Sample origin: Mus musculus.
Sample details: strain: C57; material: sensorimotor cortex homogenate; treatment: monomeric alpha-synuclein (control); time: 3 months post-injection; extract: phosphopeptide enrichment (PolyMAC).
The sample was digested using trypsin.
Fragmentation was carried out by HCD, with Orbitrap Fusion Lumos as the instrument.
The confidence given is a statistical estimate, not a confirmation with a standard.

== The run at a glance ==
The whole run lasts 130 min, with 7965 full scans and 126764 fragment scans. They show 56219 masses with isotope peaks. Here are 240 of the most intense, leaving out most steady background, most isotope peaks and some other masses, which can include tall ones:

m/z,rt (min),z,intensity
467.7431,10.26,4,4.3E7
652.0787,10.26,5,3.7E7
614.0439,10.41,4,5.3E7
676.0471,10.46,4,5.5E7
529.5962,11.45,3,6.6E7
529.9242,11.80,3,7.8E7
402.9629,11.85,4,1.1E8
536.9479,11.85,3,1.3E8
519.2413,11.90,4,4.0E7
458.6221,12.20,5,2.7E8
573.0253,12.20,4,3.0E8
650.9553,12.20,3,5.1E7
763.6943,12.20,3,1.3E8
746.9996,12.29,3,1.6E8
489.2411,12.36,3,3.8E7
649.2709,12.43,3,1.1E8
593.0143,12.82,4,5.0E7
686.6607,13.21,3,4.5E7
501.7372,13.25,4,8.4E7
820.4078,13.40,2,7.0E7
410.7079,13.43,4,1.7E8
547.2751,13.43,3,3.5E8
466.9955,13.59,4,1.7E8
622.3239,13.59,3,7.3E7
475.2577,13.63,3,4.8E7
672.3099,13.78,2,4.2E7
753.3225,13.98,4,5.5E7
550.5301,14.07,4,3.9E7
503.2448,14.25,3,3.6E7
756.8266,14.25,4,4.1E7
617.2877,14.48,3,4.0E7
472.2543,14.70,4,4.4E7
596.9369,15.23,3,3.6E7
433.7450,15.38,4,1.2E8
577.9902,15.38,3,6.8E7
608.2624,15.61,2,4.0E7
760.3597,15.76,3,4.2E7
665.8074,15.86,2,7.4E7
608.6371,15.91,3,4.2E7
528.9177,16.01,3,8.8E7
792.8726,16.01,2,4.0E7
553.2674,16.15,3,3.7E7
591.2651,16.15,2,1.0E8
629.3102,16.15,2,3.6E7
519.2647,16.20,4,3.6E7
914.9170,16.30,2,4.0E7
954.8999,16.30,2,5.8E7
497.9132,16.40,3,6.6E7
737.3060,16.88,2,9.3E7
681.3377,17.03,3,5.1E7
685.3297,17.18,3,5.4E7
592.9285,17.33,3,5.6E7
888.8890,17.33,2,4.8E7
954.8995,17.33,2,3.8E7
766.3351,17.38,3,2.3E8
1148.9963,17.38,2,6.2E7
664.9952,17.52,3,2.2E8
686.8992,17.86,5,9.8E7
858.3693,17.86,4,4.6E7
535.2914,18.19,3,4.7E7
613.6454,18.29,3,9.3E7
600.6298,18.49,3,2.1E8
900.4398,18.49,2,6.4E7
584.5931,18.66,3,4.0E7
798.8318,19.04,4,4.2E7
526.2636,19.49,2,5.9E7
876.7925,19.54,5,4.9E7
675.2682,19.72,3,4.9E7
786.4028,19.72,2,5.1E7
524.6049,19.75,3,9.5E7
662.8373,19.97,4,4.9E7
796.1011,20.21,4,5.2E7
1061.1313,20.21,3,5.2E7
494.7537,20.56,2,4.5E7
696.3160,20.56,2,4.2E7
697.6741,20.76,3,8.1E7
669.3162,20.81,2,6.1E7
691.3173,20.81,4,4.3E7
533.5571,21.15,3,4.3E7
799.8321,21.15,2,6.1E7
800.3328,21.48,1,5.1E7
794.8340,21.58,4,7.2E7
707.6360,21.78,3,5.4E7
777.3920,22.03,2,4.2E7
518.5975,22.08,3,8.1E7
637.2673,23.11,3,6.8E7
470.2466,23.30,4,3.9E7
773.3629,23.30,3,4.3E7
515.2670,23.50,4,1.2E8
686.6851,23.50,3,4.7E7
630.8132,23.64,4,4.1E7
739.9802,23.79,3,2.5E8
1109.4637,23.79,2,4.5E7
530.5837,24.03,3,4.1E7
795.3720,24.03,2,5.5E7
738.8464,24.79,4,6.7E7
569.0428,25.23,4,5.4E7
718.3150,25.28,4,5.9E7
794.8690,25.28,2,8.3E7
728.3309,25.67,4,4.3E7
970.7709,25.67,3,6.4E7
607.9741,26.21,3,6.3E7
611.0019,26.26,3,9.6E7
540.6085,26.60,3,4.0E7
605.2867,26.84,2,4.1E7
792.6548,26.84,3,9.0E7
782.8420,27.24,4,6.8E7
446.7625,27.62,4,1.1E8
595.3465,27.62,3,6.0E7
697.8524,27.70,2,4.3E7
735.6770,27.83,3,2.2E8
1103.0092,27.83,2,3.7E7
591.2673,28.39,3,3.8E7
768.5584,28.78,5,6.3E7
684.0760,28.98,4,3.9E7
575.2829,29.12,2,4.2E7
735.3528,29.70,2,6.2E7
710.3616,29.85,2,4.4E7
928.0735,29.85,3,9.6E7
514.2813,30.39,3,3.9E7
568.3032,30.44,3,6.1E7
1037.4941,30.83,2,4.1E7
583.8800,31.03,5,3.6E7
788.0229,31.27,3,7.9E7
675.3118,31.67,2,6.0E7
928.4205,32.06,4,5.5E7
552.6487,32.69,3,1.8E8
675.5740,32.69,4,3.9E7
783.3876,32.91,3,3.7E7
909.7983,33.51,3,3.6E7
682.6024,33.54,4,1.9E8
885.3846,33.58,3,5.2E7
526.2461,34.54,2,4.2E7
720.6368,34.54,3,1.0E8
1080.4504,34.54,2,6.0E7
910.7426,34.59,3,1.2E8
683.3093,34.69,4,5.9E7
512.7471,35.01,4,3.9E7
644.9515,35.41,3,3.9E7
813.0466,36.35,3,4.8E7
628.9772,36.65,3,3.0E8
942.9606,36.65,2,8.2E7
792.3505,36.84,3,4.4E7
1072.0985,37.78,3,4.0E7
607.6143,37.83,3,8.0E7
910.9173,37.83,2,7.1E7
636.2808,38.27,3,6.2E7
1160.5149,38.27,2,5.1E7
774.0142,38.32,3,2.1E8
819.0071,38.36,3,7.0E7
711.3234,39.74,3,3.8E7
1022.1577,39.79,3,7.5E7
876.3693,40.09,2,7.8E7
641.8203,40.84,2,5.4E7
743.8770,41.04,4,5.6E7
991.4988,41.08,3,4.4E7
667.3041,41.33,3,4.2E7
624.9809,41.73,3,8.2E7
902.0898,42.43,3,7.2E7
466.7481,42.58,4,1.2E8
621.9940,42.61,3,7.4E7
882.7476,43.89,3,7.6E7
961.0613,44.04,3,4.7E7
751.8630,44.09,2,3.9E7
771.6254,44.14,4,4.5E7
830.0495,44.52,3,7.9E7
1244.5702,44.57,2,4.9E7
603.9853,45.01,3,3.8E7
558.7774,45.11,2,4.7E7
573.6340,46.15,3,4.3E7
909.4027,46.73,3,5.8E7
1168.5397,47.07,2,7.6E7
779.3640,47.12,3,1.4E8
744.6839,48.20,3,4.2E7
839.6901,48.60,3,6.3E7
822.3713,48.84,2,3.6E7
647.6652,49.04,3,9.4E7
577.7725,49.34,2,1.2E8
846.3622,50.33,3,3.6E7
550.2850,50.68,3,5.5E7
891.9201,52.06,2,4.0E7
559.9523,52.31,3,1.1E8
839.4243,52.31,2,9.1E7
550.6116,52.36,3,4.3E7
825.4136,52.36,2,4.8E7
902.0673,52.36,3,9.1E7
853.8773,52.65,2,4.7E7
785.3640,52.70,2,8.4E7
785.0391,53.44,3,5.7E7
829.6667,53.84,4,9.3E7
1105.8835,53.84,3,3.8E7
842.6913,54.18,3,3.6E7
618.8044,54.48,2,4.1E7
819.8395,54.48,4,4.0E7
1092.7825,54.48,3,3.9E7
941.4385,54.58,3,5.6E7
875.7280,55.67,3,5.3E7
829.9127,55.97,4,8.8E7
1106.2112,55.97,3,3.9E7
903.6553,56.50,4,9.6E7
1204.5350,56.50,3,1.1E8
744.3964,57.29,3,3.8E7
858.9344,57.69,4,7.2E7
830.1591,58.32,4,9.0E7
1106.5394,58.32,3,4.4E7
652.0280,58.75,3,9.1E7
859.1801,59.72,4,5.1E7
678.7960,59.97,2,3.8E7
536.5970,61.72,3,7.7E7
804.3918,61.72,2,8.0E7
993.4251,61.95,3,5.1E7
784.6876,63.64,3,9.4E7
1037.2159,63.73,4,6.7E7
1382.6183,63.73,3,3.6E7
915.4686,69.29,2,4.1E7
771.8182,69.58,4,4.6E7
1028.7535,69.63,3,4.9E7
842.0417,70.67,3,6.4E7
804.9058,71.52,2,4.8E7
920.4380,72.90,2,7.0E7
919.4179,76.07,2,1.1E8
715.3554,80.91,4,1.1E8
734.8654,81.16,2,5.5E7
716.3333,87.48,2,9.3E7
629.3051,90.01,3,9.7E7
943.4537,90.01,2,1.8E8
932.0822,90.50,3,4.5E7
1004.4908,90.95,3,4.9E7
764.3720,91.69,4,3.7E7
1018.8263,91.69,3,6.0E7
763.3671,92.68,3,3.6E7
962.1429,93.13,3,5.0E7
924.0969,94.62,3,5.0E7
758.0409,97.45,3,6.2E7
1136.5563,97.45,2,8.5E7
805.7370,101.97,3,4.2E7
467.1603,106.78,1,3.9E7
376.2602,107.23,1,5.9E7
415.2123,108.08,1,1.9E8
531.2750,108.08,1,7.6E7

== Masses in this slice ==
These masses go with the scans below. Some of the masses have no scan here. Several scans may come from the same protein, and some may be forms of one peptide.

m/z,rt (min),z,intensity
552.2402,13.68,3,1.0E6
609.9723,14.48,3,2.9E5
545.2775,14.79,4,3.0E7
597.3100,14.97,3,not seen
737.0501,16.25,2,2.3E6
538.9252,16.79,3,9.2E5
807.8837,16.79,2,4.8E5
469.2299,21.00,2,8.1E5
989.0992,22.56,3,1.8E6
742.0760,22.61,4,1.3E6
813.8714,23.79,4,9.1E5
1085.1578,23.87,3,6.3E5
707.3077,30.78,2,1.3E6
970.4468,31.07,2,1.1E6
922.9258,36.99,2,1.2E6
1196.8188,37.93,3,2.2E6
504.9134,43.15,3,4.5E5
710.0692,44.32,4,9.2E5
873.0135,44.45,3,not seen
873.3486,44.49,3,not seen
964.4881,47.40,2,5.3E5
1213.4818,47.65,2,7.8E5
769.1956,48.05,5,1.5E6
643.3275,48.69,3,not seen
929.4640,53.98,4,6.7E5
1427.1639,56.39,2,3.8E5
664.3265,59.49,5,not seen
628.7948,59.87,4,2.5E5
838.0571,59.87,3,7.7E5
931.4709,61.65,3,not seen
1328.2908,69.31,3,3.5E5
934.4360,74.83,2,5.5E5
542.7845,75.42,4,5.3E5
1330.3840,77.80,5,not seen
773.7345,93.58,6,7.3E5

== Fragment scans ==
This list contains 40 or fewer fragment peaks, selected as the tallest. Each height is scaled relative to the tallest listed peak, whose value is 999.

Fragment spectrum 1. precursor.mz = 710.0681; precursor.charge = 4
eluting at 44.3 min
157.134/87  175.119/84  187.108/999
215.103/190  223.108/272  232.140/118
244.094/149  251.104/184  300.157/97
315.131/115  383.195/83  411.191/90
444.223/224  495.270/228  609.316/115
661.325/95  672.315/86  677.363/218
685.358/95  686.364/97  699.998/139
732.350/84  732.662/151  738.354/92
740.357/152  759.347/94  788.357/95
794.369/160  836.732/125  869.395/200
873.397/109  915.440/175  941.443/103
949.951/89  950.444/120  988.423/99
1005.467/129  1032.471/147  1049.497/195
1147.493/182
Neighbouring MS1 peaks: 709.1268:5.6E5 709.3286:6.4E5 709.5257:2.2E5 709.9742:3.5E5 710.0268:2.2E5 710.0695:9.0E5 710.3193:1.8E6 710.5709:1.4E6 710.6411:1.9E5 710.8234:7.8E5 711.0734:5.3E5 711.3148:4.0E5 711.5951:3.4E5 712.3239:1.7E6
Plausible peptides:
1) DVQDAIAQS(ph)PEKEAKDYEMNPNHK, probability 90%
Ion assignments: 495.270 y4, 609.316 y5, 740.357 y6, 869.395 y7, 1032.471 y8, 1147.493 y9, 915.440 y15++, 732.662 y18+++, 215.103 b2, 949.951 y16-H3PO4++, 1049.497 y18-H3PO4++, 187.108 a2, 244.094 int QD, 300.157 int DAI, 315.131 int QDA

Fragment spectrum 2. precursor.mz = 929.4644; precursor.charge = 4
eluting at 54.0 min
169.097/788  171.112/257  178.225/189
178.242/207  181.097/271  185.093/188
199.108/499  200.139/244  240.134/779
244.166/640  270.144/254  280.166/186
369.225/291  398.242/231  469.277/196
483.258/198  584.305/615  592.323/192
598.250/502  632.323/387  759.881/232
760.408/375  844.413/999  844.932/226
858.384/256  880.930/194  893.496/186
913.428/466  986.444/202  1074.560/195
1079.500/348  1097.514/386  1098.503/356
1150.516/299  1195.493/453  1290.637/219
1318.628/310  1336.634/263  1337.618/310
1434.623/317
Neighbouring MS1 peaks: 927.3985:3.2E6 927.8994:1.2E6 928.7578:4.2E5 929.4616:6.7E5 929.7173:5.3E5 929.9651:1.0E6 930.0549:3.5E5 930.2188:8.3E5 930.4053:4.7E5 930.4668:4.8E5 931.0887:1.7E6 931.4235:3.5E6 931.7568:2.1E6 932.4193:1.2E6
Plausible peptides:
1) TPAKADPVLLNNHSNLKPAPTVPAAPSS(ph)PDATSEPK via the M+2 peak, probability 65%
2) TPAKADPVLLN(deam)NHSNLKPAPTVPAAPS(ph)SPDATSEPK via the M+1 peak, probability 10%
3) TPAKADPVLLNN(deam)HSNLKPAPTVPAAPS(ph)SPDATSEPK via the M+1 peak, probability 5%
4) TPAKADPVLLNNHSN(deam)LKPAPTVPAAPS(ph)SPDATSEPK via the M+1 peak, probability 5%
Ion assignments, taking the likeliest candidate: 244.166 y2, 632.323 y6, 844.413 y8, 1195.493 y11, 598.250 y11++, 1434.623 y14, 199.108 b2, 270.144 b3, 398.242 b4, 469.277 b5, 584.305 b6, 893.496 b9, 760.408 b22+++, 913.428 y9-H3PO4, 1097.514 y11-H3PO4, 1336.634 y14-H3PO4, 181.097 b2-H2O, 171.112 a2, 169.097 int PA, 185.093 int PS, 200.139 int AK, 240.134 int PAA, 483.258 int PAKAD

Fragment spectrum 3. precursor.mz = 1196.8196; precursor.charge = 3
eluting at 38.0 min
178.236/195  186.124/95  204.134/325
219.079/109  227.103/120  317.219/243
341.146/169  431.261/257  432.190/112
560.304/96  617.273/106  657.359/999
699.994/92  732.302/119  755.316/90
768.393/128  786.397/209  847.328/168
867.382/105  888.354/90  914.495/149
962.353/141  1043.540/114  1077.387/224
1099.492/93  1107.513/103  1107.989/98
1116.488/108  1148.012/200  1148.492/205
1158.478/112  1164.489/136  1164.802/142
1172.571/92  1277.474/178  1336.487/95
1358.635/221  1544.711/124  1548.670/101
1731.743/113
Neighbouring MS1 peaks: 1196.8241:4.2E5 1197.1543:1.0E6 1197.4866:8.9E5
Plausible peptides:
1) DMKGGQDDDDAETGLT(ph)EGEGEGEEEKEPENLGK, probability 60%
2) DMKGGQDDDDAET(ph)GLTEGEGEGEEEKEPENLGK, probability 40%
Ion assignments, taking the likeliest candidate: 204.134 y2, 317.219 y3, 431.261 y4, 560.304 y5, 657.359 y6, 786.397 y7, 914.495 y8, 1043.540 y9, 1172.571 y10, 1358.635 y12, 1544.711 y14, 1158.478 y32+++, 432.190 b4, 617.273 b6, 732.302 b7, 847.328 b8, 962.353 b9, 1077.387 b10, 1277.474 b12, 186.124 y2-H2O, 768.393 y7-H2O, 1107.513 y21-H3PO4++, 219.079 a2, 227.103 int EP, 341.146 int PEN

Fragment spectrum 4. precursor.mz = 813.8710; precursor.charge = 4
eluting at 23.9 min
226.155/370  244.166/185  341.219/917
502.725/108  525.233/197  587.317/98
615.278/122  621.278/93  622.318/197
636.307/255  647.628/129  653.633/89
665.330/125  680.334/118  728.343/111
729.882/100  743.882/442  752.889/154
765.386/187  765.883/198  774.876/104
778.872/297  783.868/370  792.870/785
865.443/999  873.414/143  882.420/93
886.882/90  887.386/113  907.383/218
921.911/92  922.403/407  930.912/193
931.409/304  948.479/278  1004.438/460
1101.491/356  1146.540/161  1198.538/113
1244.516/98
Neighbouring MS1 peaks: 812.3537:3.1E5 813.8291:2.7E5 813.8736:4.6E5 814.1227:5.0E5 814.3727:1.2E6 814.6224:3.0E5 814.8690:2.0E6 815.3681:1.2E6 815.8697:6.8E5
Plausible peptides:
1) QQSQPTKESS(ph)PPREEAPPPPPPTEDSC(cam)AK, probability 35%
2) QQSQPTKES(ph)SPPREEAPPPPPPTEDSC(cam)AK, probability 10%
3) QQS(ph)QPTKESSPPREEAPPPPPPTEDSC(cam)AK, probability 10%
4) QQSQPT(ph)KESSPPREEAPPPPPPTEDSC(cam)AK, probability 5%
Ion assignments, taking the likeliest candidate: 907.383 y8, 1004.438 y9, 502.725 y9++, 1101.491 y10, 1198.538 y11, 930.912 b16++, 886.882 b15-NH3++, 921.911 b16-H2O++, 922.403 b16-NH3++, 587.317 int PPPPPT, 680.334 int PPREEA, 887.386 b15-NH3++ iso1, 931.409 b16++ iso1

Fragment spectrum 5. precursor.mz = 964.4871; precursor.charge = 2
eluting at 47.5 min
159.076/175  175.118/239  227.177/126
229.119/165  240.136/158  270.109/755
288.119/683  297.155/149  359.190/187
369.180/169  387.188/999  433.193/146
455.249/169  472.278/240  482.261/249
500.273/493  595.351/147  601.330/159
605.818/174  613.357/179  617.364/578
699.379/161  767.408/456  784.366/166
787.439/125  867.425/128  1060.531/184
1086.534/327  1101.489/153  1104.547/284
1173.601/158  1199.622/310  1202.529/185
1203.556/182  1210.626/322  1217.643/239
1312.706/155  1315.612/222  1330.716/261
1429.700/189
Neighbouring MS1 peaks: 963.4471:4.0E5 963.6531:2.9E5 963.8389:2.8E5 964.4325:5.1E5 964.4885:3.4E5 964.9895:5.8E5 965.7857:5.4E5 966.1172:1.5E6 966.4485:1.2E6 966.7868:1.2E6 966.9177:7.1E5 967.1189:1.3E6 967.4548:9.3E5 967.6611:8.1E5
Plausible peptides:
1) GTEVIIITTDTS(ph)PSGTKK, probability 95%
Ion assignments: 617.364 y6, 784.366 y7, 1101.489 y10, 1202.529 y11, 1315.612 y12, 159.076 b2, 288.119 b3, 387.188 b4, 500.273 b5, 613.357 b6, 787.439 y8-H3PO4, 1104.547 y11-H3PO4, 1217.643 y12-H3PO4, 1330.716 y13-H3PO4, 270.109 b3-H2O, 369.180 b4-H2O, 482.261 b5-H2O, 595.351 b6-H2O, 359.190 a4, 472.278 a5, 227.177 int II, 229.119 int EV

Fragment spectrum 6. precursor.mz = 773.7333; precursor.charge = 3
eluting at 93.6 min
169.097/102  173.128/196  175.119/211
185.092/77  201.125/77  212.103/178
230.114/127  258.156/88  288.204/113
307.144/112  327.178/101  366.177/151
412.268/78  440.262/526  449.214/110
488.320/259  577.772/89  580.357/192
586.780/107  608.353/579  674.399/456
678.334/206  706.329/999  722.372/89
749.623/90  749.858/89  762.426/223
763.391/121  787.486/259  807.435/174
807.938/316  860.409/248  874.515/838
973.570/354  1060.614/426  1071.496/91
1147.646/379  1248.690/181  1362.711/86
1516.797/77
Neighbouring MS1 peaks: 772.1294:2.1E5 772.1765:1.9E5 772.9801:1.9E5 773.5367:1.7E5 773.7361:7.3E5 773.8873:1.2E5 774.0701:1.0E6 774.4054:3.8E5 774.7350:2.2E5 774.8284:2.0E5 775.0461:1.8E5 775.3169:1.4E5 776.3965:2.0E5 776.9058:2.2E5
Plausible peptides:
1) RTS(ph)LPAPGPNTSSVSLWSILR, probability 95%
2) RT(ph)SLPAPGPNTSSVSLWSILR, probability 5%
Ion assignments, taking the likeliest candidate: 175.119 y1, 288.204 y2, 488.320 y4, 674.399 y5, 787.486 y6, 874.515 y7, 973.570 y8, 1060.614 y9, 1147.646 y10, 1248.690 y11, 1516.797 y14, 807.435 y15++, 258.156 b2, 706.329 b6, 860.409 b8, 1071.496 b10, 586.780 b11++, 327.178 b3-H3PO4, 440.262 b4-H3PO4, 608.353 b6-H3PO4, 762.426 b8-H3PO4, 577.772 b11-H2O++, 678.334 a6, 169.097 int PA, 173.128 int SL-CO, 201.125 int SL, 212.103 int PN, 366.177 int PGPN, 807.938 y15++ iso1

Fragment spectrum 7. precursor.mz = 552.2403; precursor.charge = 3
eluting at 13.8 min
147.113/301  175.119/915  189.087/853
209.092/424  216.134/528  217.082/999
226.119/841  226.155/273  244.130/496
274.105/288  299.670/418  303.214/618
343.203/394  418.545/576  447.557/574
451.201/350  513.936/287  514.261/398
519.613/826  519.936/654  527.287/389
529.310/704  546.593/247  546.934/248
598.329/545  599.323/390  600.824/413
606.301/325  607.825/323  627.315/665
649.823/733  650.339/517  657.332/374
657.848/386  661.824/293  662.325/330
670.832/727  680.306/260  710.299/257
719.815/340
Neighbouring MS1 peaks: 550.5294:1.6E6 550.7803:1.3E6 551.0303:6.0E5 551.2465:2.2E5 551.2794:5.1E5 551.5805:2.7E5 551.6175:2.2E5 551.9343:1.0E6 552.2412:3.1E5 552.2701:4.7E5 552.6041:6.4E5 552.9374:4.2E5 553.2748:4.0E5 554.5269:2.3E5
Plausible peptides:
1) SESPC(cam)LRDS(ph)PDRR, probability 85%
Ion assignments: 175.119 y1, 710.299 y5, 451.201 y10+++, 719.815 y11++, 217.082 b2, 627.315 y10-H3PO4++, 670.832 y11-H3PO4++, 189.087 a2

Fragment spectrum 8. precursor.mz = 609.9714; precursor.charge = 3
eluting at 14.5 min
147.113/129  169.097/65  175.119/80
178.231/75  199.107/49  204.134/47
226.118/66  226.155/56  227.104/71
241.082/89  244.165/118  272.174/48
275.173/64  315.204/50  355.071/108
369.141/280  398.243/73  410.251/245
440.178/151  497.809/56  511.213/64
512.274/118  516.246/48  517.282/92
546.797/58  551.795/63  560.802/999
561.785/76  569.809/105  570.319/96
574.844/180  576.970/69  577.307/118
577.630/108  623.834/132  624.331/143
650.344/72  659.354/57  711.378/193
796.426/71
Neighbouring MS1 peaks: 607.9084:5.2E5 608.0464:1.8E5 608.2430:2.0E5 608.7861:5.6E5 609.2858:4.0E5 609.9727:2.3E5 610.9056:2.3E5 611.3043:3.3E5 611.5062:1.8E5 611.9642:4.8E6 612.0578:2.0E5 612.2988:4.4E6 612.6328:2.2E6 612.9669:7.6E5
Plausible peptides:
1) (pyro)-QEQAAAPGPAATKKT(ph)PAK, probability 95%
Ion assignments: 147.113 y1, 315.204 y3, 546.797 y10++, 623.834 y12++, 659.354 y13++, 241.082 b2, 369.141 b3, 440.178 b4, 511.213 b5, 398.243 y4-H3PO4, 497.809 y10-H3PO4++, 574.844 y12-H3PO4++, 650.344 y13-H2O++, 577.307 precursor-H3PO4+++, 226.118 int APG, 624.331 y12++ iso1

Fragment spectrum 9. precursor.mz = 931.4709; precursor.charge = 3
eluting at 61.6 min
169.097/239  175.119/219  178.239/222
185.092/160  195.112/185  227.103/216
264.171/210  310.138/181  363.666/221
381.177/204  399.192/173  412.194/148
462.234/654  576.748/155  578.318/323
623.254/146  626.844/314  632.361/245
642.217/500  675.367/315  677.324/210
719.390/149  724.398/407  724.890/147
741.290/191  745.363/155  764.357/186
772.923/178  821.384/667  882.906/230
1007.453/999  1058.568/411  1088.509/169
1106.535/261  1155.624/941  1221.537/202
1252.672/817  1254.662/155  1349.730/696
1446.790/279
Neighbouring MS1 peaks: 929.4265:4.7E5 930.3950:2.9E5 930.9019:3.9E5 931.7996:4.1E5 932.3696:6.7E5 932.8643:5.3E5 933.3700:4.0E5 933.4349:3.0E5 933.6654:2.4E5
Plausible peptides:
1) ETPAPPPST(ph)PPPPPPPPPEISPSTSLK, probability 55%
2) ETPAPPPS(ph)TPPPPPPPPPEISPSTSLK, probability 30%
Ion assignments, taking the likeliest candidate: 632.361 y6, 719.390 y7, 1058.568 y10, 1155.624 y11, 578.318 y11++, 1252.672 y12, 626.844 y12++, 1349.730 y13, 675.367 y13++, 1446.790 y14, 399.192 b4, 310.138 b3-H2O, 381.177 b4-H2O, 169.097 int PA, 185.092 int PS, 195.112 int PP, 227.103 int PE

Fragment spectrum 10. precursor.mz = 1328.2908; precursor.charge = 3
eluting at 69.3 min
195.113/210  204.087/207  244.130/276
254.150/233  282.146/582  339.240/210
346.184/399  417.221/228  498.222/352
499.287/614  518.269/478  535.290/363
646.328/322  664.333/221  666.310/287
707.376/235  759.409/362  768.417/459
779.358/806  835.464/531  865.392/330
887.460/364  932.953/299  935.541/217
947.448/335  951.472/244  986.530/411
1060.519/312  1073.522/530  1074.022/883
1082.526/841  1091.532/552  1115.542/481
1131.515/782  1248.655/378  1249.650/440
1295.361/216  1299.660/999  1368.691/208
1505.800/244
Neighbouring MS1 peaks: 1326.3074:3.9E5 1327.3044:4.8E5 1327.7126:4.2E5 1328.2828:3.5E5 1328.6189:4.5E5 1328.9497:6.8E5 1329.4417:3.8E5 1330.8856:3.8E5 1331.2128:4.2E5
Plausible peptides:
1) QYLNSPPSPGVEDPAPAPPSPGVC(cam)TS(ph)PSEVQLQTAGGGR via the M+1 peak, probability 80%
Ion assignments: 346.184 y4, 417.221 y5, 518.269 y6, 646.328 y7, 759.409 y8, 887.460 y9, 986.530 y10, 1299.660 y13, 1131.515 y22++, 1368.691 y14-H3PO4, 1082.526 y22-H3PO4++, 254.150 int PGV, 282.146 int SPP, 498.222 int PGVED, 535.290 int PPSPGV

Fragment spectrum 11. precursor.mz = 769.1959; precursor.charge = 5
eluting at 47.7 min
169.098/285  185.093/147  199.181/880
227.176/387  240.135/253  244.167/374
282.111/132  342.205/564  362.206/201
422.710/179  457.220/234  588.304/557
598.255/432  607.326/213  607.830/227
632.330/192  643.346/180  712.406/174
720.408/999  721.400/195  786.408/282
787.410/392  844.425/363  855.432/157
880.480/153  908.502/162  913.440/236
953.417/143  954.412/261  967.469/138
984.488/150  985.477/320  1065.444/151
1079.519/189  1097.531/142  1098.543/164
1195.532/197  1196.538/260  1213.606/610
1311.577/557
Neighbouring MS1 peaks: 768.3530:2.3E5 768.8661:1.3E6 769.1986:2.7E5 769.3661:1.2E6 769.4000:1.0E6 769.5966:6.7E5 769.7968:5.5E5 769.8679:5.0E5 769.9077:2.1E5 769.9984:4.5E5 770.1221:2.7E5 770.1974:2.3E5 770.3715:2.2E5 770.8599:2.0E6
Plausible peptides:
1) KTPAKADPVLLNNHSNLKPAPTVPAAPSS(ph)PDATSEPK via the M+1 peak, probability 55%
Ion assignments: 244.167 y2, 632.330 y6, 844.425 y8, 422.710 y8++, 598.255 y11++, 712.406 b7, 913.440 y9-H3PO4, 457.220 y9-H3PO4++, 1097.531 y11-H3PO4, 1098.543 y11-H3PO4 iso1

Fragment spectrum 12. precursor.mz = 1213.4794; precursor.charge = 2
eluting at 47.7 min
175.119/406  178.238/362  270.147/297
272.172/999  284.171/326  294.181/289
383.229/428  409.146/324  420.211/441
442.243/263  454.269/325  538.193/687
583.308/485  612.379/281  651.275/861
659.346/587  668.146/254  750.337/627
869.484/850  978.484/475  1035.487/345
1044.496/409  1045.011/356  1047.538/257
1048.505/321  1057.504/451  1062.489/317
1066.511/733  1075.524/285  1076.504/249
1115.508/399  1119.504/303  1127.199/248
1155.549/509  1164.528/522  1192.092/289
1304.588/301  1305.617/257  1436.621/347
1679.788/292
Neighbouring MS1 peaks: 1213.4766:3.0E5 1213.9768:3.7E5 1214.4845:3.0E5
Plausible peptides:
1) APTLAELDS(ph)S(ph)DS(ph)EEEKSLHK, probability 50%
2) APTLAELDS(ph)SDS(ph)EEEKS(ph)LHK, probability 15%
3) APTLAELDSS(ph)DS(ph)EEEKS(ph)LHK, probability 5%
4) APTLAELDS(ph)S(ph)DSEEEKS(ph)LHK, probability 5%
Ion assignments, taking the likeliest candidate: 284.171 y2, 612.379 y5, 270.147 b3, 383.229 b4, 454.269 b5, 583.308 b6

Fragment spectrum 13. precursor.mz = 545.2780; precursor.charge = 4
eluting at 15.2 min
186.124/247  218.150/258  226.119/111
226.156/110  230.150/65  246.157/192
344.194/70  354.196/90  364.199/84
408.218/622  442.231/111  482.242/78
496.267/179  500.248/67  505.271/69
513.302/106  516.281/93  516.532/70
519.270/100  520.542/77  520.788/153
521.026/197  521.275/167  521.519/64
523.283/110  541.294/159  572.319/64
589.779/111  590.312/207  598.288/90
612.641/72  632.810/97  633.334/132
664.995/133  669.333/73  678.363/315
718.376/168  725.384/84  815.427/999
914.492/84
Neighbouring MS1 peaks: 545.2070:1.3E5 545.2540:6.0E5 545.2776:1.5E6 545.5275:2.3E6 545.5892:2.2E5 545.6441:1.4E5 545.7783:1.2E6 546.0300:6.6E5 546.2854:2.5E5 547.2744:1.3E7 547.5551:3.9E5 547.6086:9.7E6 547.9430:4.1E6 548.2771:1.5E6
Plausible peptides:
1) GKSASS(ph)PKPDTKVPQATAEAK, probability 70%
2) GKSAS(ph)SPKPDTKVPQATAEAK, probability 25%
Ion assignments, taking the likeliest candidate: 218.150 y2, 519.270 y5, 590.312 y6, 718.376 y7, 815.427 y8, 408.218 y8++, 914.492 y9, 572.319 y11++, 678.363 y13++, 664.995 y19+++, 186.124 b2, 344.194 b4, 632.810 b12++, 500.248 b6-H3PO4, 725.384 b8-H3PO4, 520.788 precursor-H3PO4++++, 226.119 int PQ, 226.156 int PK, 230.150 int TK, 442.231 int KPDT, 598.288 int PQATAE

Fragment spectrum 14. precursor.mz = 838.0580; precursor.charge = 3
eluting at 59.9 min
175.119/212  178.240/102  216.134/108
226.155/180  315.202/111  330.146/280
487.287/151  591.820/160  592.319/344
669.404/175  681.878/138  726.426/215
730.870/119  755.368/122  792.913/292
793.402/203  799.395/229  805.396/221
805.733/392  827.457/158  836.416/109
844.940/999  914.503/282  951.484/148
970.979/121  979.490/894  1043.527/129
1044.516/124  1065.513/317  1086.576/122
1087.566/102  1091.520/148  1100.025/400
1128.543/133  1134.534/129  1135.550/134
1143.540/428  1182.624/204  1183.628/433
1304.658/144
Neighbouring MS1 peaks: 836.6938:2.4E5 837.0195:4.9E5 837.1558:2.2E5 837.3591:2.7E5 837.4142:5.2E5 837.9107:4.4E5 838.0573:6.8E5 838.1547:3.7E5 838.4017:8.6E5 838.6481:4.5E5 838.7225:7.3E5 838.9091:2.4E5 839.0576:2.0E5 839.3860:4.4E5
Plausible peptides:
1) KSS(ph)GDGPDLRDNFESTGPLANVR, probability 90%
Ion assignments: 175.119 y1, 669.404 y6, 726.426 y7, 914.503 y9, 1304.658 y12, 844.940 y15++, 979.490 y18++, 1065.513 y20++, 216.134 b2, 970.979 y18-NH3++, 1100.025 y21-H3PO4++, 1143.540 y22-H3PO4++, 805.396 precursor-H3PO4+++, 805.733 precursor-H3PO4+++ iso1

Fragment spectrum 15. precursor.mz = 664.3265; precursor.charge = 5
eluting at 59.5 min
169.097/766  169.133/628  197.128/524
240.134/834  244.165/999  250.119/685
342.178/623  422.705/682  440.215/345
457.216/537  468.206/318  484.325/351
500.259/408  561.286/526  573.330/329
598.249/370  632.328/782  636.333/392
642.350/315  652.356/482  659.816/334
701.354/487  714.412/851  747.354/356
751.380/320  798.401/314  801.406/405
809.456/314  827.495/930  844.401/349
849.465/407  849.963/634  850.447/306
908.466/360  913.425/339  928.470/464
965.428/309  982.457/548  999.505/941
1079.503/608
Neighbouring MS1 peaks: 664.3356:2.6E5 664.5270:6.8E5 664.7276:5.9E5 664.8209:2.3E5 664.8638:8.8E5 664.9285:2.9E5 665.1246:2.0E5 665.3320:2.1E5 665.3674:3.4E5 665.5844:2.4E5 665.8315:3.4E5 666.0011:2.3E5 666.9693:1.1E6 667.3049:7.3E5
Plausible peptides:
1) ADPVLLNNHSNLKPAPTVPAAPSS(ph)PDATSEPK via the M+2 peak, probability 45%
Ion assignments: 244.165 y2, 561.286 y5, 632.328 y6, 747.354 y7, 844.401 y8, 422.705 y8++, 598.249 y11++, 913.425 y9-H3PO4, 457.216 y9-H3PO4++, 636.333 b12-NH3++, 240.134 int PAA, 342.178 int LNN

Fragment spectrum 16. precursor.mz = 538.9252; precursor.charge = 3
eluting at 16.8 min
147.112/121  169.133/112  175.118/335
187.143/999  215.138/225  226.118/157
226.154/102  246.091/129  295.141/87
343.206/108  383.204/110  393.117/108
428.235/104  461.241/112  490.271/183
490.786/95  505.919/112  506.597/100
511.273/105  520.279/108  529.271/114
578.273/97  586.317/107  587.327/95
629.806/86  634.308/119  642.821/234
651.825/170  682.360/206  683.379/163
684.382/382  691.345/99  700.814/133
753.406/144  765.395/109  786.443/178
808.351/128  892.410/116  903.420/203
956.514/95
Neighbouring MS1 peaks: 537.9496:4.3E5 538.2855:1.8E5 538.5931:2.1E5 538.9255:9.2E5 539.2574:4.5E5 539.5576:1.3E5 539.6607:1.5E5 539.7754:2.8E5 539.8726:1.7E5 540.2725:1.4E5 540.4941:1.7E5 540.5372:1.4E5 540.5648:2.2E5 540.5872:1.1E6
Plausible peptides:
1) TLNMTTS(ph)PEEKRK, probability 98%
Ion assignments: 147.112 y1, 786.443 y6, 578.273 y9++, 700.814 y11++, 215.138 b2, 428.235 y7-H3PO4++, 956.514 y8-H3PO4, 651.825 y11-H3PO4++, 187.143 a2

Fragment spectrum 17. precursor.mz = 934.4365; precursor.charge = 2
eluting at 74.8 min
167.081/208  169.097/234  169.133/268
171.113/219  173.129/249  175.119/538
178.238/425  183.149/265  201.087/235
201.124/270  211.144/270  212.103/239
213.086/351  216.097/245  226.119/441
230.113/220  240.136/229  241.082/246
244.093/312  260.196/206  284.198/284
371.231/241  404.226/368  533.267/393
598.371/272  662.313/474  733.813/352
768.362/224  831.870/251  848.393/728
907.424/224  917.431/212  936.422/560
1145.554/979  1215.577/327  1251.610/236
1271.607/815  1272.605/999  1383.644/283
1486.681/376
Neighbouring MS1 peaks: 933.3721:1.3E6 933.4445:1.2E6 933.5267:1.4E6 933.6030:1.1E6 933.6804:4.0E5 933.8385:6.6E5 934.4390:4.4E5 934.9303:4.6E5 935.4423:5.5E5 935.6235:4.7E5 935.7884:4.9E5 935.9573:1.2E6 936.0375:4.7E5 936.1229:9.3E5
Plausible peptides:
1) GLLSQGS(ph)PLSWEETQR, probability 99%
Ion assignments: 175.119 y1, 404.226 y3, 533.267 y4, 662.313 y5, 848.393 y6, 1145.554 y9, 171.113 b2, 284.198 b3, 371.231 b4, 1271.607 y11-H3PO4, 1486.681 y13-H3PO4, 1272.605 y11-H3PO4 iso1

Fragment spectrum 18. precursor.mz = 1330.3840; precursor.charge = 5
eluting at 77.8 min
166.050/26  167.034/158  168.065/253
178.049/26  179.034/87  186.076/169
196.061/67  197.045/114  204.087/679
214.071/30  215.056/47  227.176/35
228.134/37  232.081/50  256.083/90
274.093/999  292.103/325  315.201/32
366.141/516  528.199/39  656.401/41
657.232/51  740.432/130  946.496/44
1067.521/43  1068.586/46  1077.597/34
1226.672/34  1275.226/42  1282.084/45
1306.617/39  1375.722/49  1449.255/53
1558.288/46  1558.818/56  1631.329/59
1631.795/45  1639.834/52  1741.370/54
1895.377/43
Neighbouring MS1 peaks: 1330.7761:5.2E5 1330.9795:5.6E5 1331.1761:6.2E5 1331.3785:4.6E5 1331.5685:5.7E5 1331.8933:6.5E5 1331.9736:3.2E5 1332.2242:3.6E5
Plausible peptides: no confident match

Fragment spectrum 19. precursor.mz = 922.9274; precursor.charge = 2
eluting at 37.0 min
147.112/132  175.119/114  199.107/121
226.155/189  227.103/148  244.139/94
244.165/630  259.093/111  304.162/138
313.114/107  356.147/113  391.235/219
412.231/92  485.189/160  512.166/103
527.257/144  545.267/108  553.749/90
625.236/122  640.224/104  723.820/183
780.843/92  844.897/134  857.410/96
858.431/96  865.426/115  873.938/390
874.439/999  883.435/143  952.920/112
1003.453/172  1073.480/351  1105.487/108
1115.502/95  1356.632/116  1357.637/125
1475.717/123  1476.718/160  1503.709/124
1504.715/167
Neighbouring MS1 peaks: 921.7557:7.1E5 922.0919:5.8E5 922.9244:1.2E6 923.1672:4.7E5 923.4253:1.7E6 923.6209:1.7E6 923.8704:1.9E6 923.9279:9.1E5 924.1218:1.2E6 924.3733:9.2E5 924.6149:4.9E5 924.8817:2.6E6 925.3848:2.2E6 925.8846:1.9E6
Plausible peptides:
1) S(ph)RSVDKSDEELQFPK, probability 65%
2) SRS(ph)VDKSDEELQFPK, probability 30%
Ion assignments, taking the likeliest candidate: 147.112 y1, 244.165 y2, 391.235 y3, 625.236 b5, 226.155 y2-H2O, 1504.715 y13-NH3, 412.231 b4-H3PO4, 527.257 b5-H3PO4, 857.410 b8-H3PO4, 1115.502 b10-H3PO4, 1356.632 b12-H3PO4, 1503.709 b13-H3PO4, 873.938 precursor-H3PO4++, 1357.637 b12-H3PO4 iso1

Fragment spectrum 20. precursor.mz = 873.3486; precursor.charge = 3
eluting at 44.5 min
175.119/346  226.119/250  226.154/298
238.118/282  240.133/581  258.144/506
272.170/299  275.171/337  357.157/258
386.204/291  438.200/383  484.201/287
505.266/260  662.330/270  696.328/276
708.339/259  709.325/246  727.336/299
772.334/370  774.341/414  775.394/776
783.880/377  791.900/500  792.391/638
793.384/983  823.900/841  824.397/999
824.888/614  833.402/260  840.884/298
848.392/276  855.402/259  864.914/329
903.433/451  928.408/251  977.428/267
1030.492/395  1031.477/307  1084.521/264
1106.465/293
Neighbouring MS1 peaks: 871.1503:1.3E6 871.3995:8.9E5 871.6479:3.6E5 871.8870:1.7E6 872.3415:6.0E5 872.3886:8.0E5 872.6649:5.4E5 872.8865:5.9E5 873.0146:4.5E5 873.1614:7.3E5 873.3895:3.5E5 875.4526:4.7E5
Plausible peptides:
1) GAATEPSQEGST(ph)EGEEEDATEAWR via the M+1 peak, probability 35%
2) GAATEPSQEGS(ph)TEGEEEDATEAWR via the M+1 peak, probability 20%
3) GAATEPS(ph)QEGSTEGEEEDATEAWR via the M+1 peak, probability 15%
4) GAAT(ph)EPSQEGSTEGEEEDATEAWR via the M+1 peak, probability 10%
Ion assignments, taking the likeliest candidate: 175.119 y1, 662.330 y5, 848.392 y7, 977.428 y8, 1106.465 y9, 928.408 b10

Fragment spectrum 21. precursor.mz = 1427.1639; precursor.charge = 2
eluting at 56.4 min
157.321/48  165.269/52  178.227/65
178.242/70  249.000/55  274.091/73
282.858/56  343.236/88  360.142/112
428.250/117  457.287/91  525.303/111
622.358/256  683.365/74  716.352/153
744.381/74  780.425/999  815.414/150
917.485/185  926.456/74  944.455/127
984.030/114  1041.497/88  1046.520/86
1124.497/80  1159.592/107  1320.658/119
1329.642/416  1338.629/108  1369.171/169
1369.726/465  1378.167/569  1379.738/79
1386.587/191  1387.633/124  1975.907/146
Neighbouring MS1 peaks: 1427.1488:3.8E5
Plausible peptides:
1) KTEEVEVES(ph)EEDPILEHPPENPVK, probability 90%
Ion assignments: 343.236 y3, 683.365 y6, 780.425 y7, 917.485 y8, 1046.520 y9, 1159.592 y10, 1369.726 y12, 716.352 b6, 815.414 b7, 944.455 b8, 926.456 b8-H2O, 1386.587 b12-H3PO4, 1975.907 b17-H3PO4, 1378.167 precursor-H3PO4++, 360.142 int TEE

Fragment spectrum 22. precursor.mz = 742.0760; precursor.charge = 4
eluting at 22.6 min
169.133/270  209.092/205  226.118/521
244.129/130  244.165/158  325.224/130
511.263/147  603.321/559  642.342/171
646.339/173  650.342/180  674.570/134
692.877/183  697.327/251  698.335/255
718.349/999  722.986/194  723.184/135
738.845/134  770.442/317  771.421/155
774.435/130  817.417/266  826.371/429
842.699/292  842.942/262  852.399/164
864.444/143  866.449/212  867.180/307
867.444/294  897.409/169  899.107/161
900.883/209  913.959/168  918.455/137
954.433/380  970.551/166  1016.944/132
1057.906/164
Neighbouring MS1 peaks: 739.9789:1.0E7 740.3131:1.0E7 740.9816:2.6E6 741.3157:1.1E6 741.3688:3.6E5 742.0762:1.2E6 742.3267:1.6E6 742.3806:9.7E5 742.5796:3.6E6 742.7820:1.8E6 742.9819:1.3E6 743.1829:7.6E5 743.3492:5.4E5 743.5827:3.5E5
Plausible peptides:
1) RGPAEGEEAGPAERS(ph)PEC(cam)STVDGGSQVR, probability 90%
Ion assignments: 603.321 y6, 718.349 y7, 817.417 y8, 511.263 b5, 697.327 b7, 826.371 b8, 897.409 b9, 954.433 b10, 900.883 b17++, 738.845 b15-H3PO4++, 226.118 int GPA

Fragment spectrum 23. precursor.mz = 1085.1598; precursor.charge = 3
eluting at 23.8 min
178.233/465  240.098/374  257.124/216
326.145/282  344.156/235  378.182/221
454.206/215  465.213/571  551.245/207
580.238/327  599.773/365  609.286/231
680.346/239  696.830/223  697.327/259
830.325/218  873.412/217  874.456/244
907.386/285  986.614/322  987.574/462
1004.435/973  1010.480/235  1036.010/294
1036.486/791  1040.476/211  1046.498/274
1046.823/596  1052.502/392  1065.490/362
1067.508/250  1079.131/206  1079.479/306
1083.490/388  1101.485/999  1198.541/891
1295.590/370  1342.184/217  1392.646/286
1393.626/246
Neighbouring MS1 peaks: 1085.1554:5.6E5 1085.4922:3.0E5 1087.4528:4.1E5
Plausible peptides:
1) QQSQPTKESS(ph)PPREEAPPPPPPTEDSC(cam)AK via the M+1 peak, probability 55%
2) QQSQPT(ph)KESSPPREEAPPPPPPTEDSC(cam)AK via the M+1 peak, probability 15%
3) QQSQPTKES(ph)SPPREEAPPPPPPTEDSC(cam)AK via the M+1 peak, probability 15%
4) QQS(ph)QPTKESSPPREEAPPPPPPTEDSC(cam)AK via the M+1 peak, probability 5%
Ion assignments, taking the likeliest candidate: 378.182 y3, 465.213 y4, 580.238 y5, 907.386 y8, 1004.435 y9, 1101.485 y10, 551.245 y10++, 1198.541 y11, 599.773 y11++, 1295.590 y12, 1392.646 y13, 696.830 y13++, 1036.486 y19++, 257.124 b2, 344.156 b3, 240.098 b2-NH3, 326.145 b3-H2O, 454.206 b4-H2O, 1079.131 precursor-NH3+++, 697.327 y13++ iso1

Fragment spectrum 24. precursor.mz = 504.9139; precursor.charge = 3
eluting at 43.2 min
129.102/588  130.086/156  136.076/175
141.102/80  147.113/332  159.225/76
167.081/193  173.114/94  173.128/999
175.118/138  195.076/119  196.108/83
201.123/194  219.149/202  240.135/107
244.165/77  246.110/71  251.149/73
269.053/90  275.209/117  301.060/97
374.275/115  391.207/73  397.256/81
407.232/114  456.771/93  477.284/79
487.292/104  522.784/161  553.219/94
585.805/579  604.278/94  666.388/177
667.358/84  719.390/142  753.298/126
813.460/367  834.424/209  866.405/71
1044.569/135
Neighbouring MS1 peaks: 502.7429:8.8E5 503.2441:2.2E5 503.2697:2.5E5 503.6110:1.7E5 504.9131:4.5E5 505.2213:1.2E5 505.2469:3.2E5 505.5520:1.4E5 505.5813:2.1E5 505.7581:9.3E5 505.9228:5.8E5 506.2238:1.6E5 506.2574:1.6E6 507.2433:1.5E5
Plausible peptides:
1) SLTS(ph)PLDDTEVKK, probability 80%
2) SLT(ph)SPLDDTEVKK, probability 15%
Ion assignments, taking the likeliest candidate: 147.113 y1, 275.209 y2, 374.275 y3, 719.390 y6, 834.424 y7, 1044.569 y9, 522.784 y9++, 201.123 b2, 129.102 y1-H2O, 130.086 y1-NH3, 173.128 a2

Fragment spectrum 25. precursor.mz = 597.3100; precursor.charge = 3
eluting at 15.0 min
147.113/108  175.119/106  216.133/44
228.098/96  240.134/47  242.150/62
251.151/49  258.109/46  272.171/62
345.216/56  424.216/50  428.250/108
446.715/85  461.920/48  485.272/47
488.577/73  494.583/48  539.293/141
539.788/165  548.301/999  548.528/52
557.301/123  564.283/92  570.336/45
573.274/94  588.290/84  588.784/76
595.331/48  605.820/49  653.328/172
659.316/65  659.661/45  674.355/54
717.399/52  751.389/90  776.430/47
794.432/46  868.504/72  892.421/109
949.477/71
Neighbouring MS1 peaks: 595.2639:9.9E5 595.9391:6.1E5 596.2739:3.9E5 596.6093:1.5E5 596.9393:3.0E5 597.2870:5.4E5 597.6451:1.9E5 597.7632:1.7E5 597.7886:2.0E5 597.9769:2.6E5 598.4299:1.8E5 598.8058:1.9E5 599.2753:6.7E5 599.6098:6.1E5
Plausible peptides:
1) IQKDPSTKPVTS(ph)PPSK, probability 75%
2) IQKDPSTKPVT(ph)SPPSK, probability 10%
Ion assignments, taking the likeliest candidate: 147.113 y1, 428.250 y4, 892.421 y8, 446.715 y8++, 653.328 y12++, 242.150 b2, 485.272 b4, 216.133 y2-H2O

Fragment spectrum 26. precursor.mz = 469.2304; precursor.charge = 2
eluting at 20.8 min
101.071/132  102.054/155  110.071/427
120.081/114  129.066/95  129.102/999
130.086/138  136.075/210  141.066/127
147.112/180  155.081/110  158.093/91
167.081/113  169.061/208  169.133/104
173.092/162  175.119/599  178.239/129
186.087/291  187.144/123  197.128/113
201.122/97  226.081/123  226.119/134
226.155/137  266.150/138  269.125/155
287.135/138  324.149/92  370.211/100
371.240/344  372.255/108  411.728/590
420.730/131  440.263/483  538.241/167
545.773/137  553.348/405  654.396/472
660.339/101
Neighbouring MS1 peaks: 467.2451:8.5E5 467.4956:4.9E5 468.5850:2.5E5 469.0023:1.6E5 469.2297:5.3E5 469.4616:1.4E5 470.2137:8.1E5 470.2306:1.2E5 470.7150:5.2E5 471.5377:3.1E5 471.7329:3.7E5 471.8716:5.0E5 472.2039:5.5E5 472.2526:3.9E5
Plausible peptides:
1) ANTLS(ph)PVR, probability 90%
Ion assignments: 175.119 y1, 371.240 y3, 538.241 y4, 186.087 b2, 287.135 b3, 440.263 y4-H3PO4, 553.348 y5-H3PO4, 654.396 y6-H3PO4, 169.061 b2-NH3, 269.125 b3-H2O, 158.093 a2

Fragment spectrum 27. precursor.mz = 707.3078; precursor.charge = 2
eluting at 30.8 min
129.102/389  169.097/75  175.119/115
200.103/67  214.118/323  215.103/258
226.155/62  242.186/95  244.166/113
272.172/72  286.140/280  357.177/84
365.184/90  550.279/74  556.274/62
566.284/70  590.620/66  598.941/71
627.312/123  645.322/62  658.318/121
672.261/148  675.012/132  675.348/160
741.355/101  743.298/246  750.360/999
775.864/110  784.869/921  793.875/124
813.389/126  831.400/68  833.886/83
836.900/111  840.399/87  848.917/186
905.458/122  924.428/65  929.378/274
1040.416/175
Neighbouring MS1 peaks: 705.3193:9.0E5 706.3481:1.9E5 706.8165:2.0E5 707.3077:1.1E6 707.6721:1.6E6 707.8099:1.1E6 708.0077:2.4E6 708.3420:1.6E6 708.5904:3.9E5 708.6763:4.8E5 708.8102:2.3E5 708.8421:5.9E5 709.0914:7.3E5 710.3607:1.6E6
Plausible peptides:
1) VDAAQWASSSS(ph)PK, probability 60%
2) VDAAQWASSS(ph)SPK, probability 15%
3) VDAAQWASS(ph)SSPK, probability 10%
4) VDAAQWAS(ph)SSSPK, probability 5%
Ion assignments, taking the likeliest candidate: 244.166 y2, 672.261 y6, 743.298 y7, 929.378 y8, 215.103 b2, 286.140 b3, 357.177 b4, 129.102 y1-H2O, 226.155 y2-H2O, 645.322 y7-H3PO4, 831.400 y8-H3PO4, 1040.416 y9-NH3, 658.318 precursor-H3PO4++

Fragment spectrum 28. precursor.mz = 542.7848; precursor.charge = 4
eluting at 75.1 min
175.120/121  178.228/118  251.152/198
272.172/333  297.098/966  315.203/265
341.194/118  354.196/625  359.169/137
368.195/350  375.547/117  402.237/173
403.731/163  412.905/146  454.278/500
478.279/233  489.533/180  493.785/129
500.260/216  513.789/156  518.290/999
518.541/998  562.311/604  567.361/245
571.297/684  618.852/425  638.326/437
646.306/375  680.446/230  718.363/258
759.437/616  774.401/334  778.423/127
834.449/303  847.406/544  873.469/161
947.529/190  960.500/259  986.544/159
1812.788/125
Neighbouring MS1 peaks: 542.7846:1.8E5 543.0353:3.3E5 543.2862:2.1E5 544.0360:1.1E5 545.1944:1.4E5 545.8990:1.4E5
Plausible peptides:
1) DSRPLS(ph)PVLHLVKDESPAK, probability 98%
Ion assignments: 315.203 y3, 402.237 y4, 646.306 y6, 774.401 y7, 873.469 y8, 493.785 y9++, 562.311 y10++, 618.852 y11++, 412.905 y11+++, 478.279 y13+++, 359.169 b3, 638.326 b6-H3PO4, 368.195 b7-H3PO4++, 834.449 b8-H3PO4, 947.529 b9-H3PO4, 518.290 precursor-H3PO4++++, 251.152 int LH, 341.194 int SRP, 454.278 int SRPL, 518.541 precursor-H3PO4++++ iso1

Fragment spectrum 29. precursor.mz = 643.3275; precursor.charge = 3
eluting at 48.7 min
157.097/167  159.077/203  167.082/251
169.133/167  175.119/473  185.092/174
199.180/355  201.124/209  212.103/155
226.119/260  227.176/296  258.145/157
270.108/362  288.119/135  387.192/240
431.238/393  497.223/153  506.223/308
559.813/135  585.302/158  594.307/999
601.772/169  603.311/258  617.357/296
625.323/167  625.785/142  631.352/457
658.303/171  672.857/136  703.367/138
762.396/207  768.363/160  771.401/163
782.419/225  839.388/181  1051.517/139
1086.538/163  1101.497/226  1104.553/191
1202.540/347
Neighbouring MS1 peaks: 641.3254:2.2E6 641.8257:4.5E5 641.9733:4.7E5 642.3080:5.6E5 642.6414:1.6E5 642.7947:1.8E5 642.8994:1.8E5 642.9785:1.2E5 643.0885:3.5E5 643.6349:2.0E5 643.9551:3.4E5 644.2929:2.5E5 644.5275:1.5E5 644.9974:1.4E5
The same neutral mass as scan 5, at another charge. Recurring here: scan 5's b2, b3, b4, y6, y10 and y11.
Plausible peptides:
1) GTEVIIITTDTS(ph)PSGTKK, probability 65%
2) GTEVIIITTDT(ph)SPSGTKK, probability 10%
3) GTEVIIITT(ph)DTSPSGTKK, probability 5%
Ion assignments, taking the likeliest candidate: 617.357 y6, 1101.497 y10, 1202.540 y11, 601.772 y11++, 658.303 y12++, 771.401 y14++, 159.077 b2, 288.119 b3, 387.192 b4, 1104.553 y11-H3PO4, 762.396 y14-H2O++, 270.108 b3-H2O

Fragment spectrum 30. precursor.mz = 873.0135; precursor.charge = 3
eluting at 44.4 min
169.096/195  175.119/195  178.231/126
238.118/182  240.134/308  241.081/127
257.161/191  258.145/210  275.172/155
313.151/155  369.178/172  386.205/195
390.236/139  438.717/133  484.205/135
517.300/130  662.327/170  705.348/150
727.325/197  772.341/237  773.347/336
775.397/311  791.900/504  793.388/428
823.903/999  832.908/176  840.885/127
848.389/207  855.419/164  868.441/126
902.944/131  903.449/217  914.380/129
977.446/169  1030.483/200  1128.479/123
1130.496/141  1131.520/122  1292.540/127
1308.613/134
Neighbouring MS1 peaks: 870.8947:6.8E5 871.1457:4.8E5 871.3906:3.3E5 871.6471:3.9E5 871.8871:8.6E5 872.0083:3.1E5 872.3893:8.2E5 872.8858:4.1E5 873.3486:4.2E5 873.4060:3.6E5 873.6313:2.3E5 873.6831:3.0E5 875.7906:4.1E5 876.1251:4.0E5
Plausible peptides:
1) GAATEPS(ph)QEGSTEGEEEDATEAWR, probability 20%
2) GAAT(ph)EPSQEGSTEGEEEDATEAWR, probability 20%
3) GAATEPSQEGS(ph)TEGEEEDATEAWR, probability 15%
4) GAATEPSQEGST(ph)EGEEEDATEAWR, probability 5%
Ion assignments, taking the likeliest candidate: 175.119 y1, 662.327 y5, 848.389 y7, 1292.540 y11

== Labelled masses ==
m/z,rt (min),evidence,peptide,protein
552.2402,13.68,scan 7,SESPC(cam)LRDS(ph)PDRR,Satb2
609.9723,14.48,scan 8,(pyro)-QEQAAAPGPAATKKT(ph)PAK,Cend1
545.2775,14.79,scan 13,GKSASS(ph)PKPDTKVPQATAEAK (site uncertain),Cend1
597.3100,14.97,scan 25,IQKDPSTKPVTS(ph)PPSK (site uncertain),Peak1
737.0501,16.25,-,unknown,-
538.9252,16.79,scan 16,TLNMTTS(ph)PEEKRK,Gmps
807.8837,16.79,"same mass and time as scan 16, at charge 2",TLNMTTS(ph)PEEKRK,Gmps
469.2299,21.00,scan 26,ANTLS(ph)PVR,Peak1
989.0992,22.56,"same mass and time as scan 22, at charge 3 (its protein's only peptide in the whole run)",RGPAEGEEAGPAERS(ph)PEC(cam)STVDGGSQVR,Ppp1r12c (rests on one peptide)
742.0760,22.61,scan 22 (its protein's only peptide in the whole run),RGPAEGEEAGPAERS(ph)PEC(cam)STVDGGSQVR,Ppp1r12c (rests on one peptide)
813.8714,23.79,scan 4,QQSQPTKESS(ph)PPREEAPPPPPPTEDSC(cam)AK (only a guess),"Satb2, if the peptide is right"
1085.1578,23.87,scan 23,QQSQPTKESS(ph)PPREEAPPPPPPTEDSC(cam)AK via the M+1 peak (site uncertain),Satb2
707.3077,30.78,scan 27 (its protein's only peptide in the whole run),VDAAQWASSSS(ph)PK (site uncertain),Ipcef1 (rests on one peptide)
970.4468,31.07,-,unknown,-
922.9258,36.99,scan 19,S(ph)RSVDKSDEELQFPK (site uncertain),Spire1
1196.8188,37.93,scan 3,DMKGGQDDDDAETGLT(ph)EGEGEGEEEKEPENLGK (site uncertain),Syt2
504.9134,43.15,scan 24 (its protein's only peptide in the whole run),SLTS(ph)PLDDTEVKK (site uncertain),Vapb (rests on one peptide)
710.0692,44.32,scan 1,DVQDAIAQS(ph)PEKEAKDYEMNPNHK,Sltm
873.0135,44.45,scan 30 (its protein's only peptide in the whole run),GAATEPS(ph)QEGSTEGEEEDATEAWR (only a guess),"Mon1a, if the peptide is right (rests on one peptide)"
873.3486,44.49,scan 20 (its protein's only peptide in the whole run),GAATEPSQEGST(ph)EGEEEDATEAWR via the M+1 peak (site uncertain),Mon1a (rests on one peptide)
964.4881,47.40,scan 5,GTEVIIITTDTS(ph)PSGTKK,Ankrd34a
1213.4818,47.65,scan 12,APTLAELDS(ph)S(ph)DS(ph)EEEKSLHK (only a guess),"Spire1, if the peptide is right"
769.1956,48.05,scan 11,KTPAKADPVLLNNHSNLKPAPTVPAAPSS(ph)PDATSEPK via the M+1 peak (uncertain),"Cend1, if the peptide is right"
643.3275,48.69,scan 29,GTEVIIITTDTS(ph)PSGTKK (site uncertain),Ankrd34a
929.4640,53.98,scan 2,TPAKADPVLLNNHSNLKPAPTVPAAPSS(ph)PDATSEPK via the M+2 peak (modification uncertain),Cend1
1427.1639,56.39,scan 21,KTEEVEVES(ph)EEDPILEHPPENPVK,Impact
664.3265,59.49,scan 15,ADPVLLNNHSNLKPAPTVPAAPSS(ph)PDATSEPK via the M+2 peak (only a guess),"Cend1, if the peptide is right"
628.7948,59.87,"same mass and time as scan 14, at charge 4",KSS(ph)GDGPDLRDNFESTGPLANVR,Nos1
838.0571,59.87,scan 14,KSS(ph)GDGPDLRDNFESTGPLANVR,Nos1
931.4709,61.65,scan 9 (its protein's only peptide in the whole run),ETPAPPPST(ph)PPPPPPPPPEISPSTSLK (site uncertain),Kank4 (rests on one peptide)
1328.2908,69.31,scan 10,QYLNSPPSPGVEDPAPAPPSPGVC(cam)TS(ph)PSEVQLQTAGGGR via the M+1 peak (uncertain),"Ankrd34a, if the peptide is right"
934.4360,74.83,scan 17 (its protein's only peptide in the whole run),GLLSQGS(ph)PLSWEETQR,Gclc (rests on one peptide)
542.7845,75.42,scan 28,DSRPLS(ph)PVLHLVKDESPAK,Sec24b
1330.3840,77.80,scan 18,unknown,-
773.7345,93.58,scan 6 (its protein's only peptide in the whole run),RTS(ph)LPAPGPNTSSVSLWSILR (site uncertain),Osbpl3 (rests on one peptide)

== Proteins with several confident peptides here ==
- Scans 2, 8 and 13: 3 peptides of Cell cycle exit and neuronal differentiation protein 1 (Cend1, Q9JKC6). These scans cover residues 5-25 and 49-98 of its 149 residues. Scans 11 and 15 may belong here too.
- Scans 7 and 23: 2 peptides of DNA-binding protein SATB2 (Satb2, Q8VI24). These scans cover residues 5-17 and 585-613 of its 733 residues. Scan 4 may belong here too.
- Scans 25 and 26: 2 peptides of Inactive tyrosine-protein kinase PEAK1 (Peak1, Q69Z38). These scans cover residues 278-285 and 841-856 of its 1735 residues.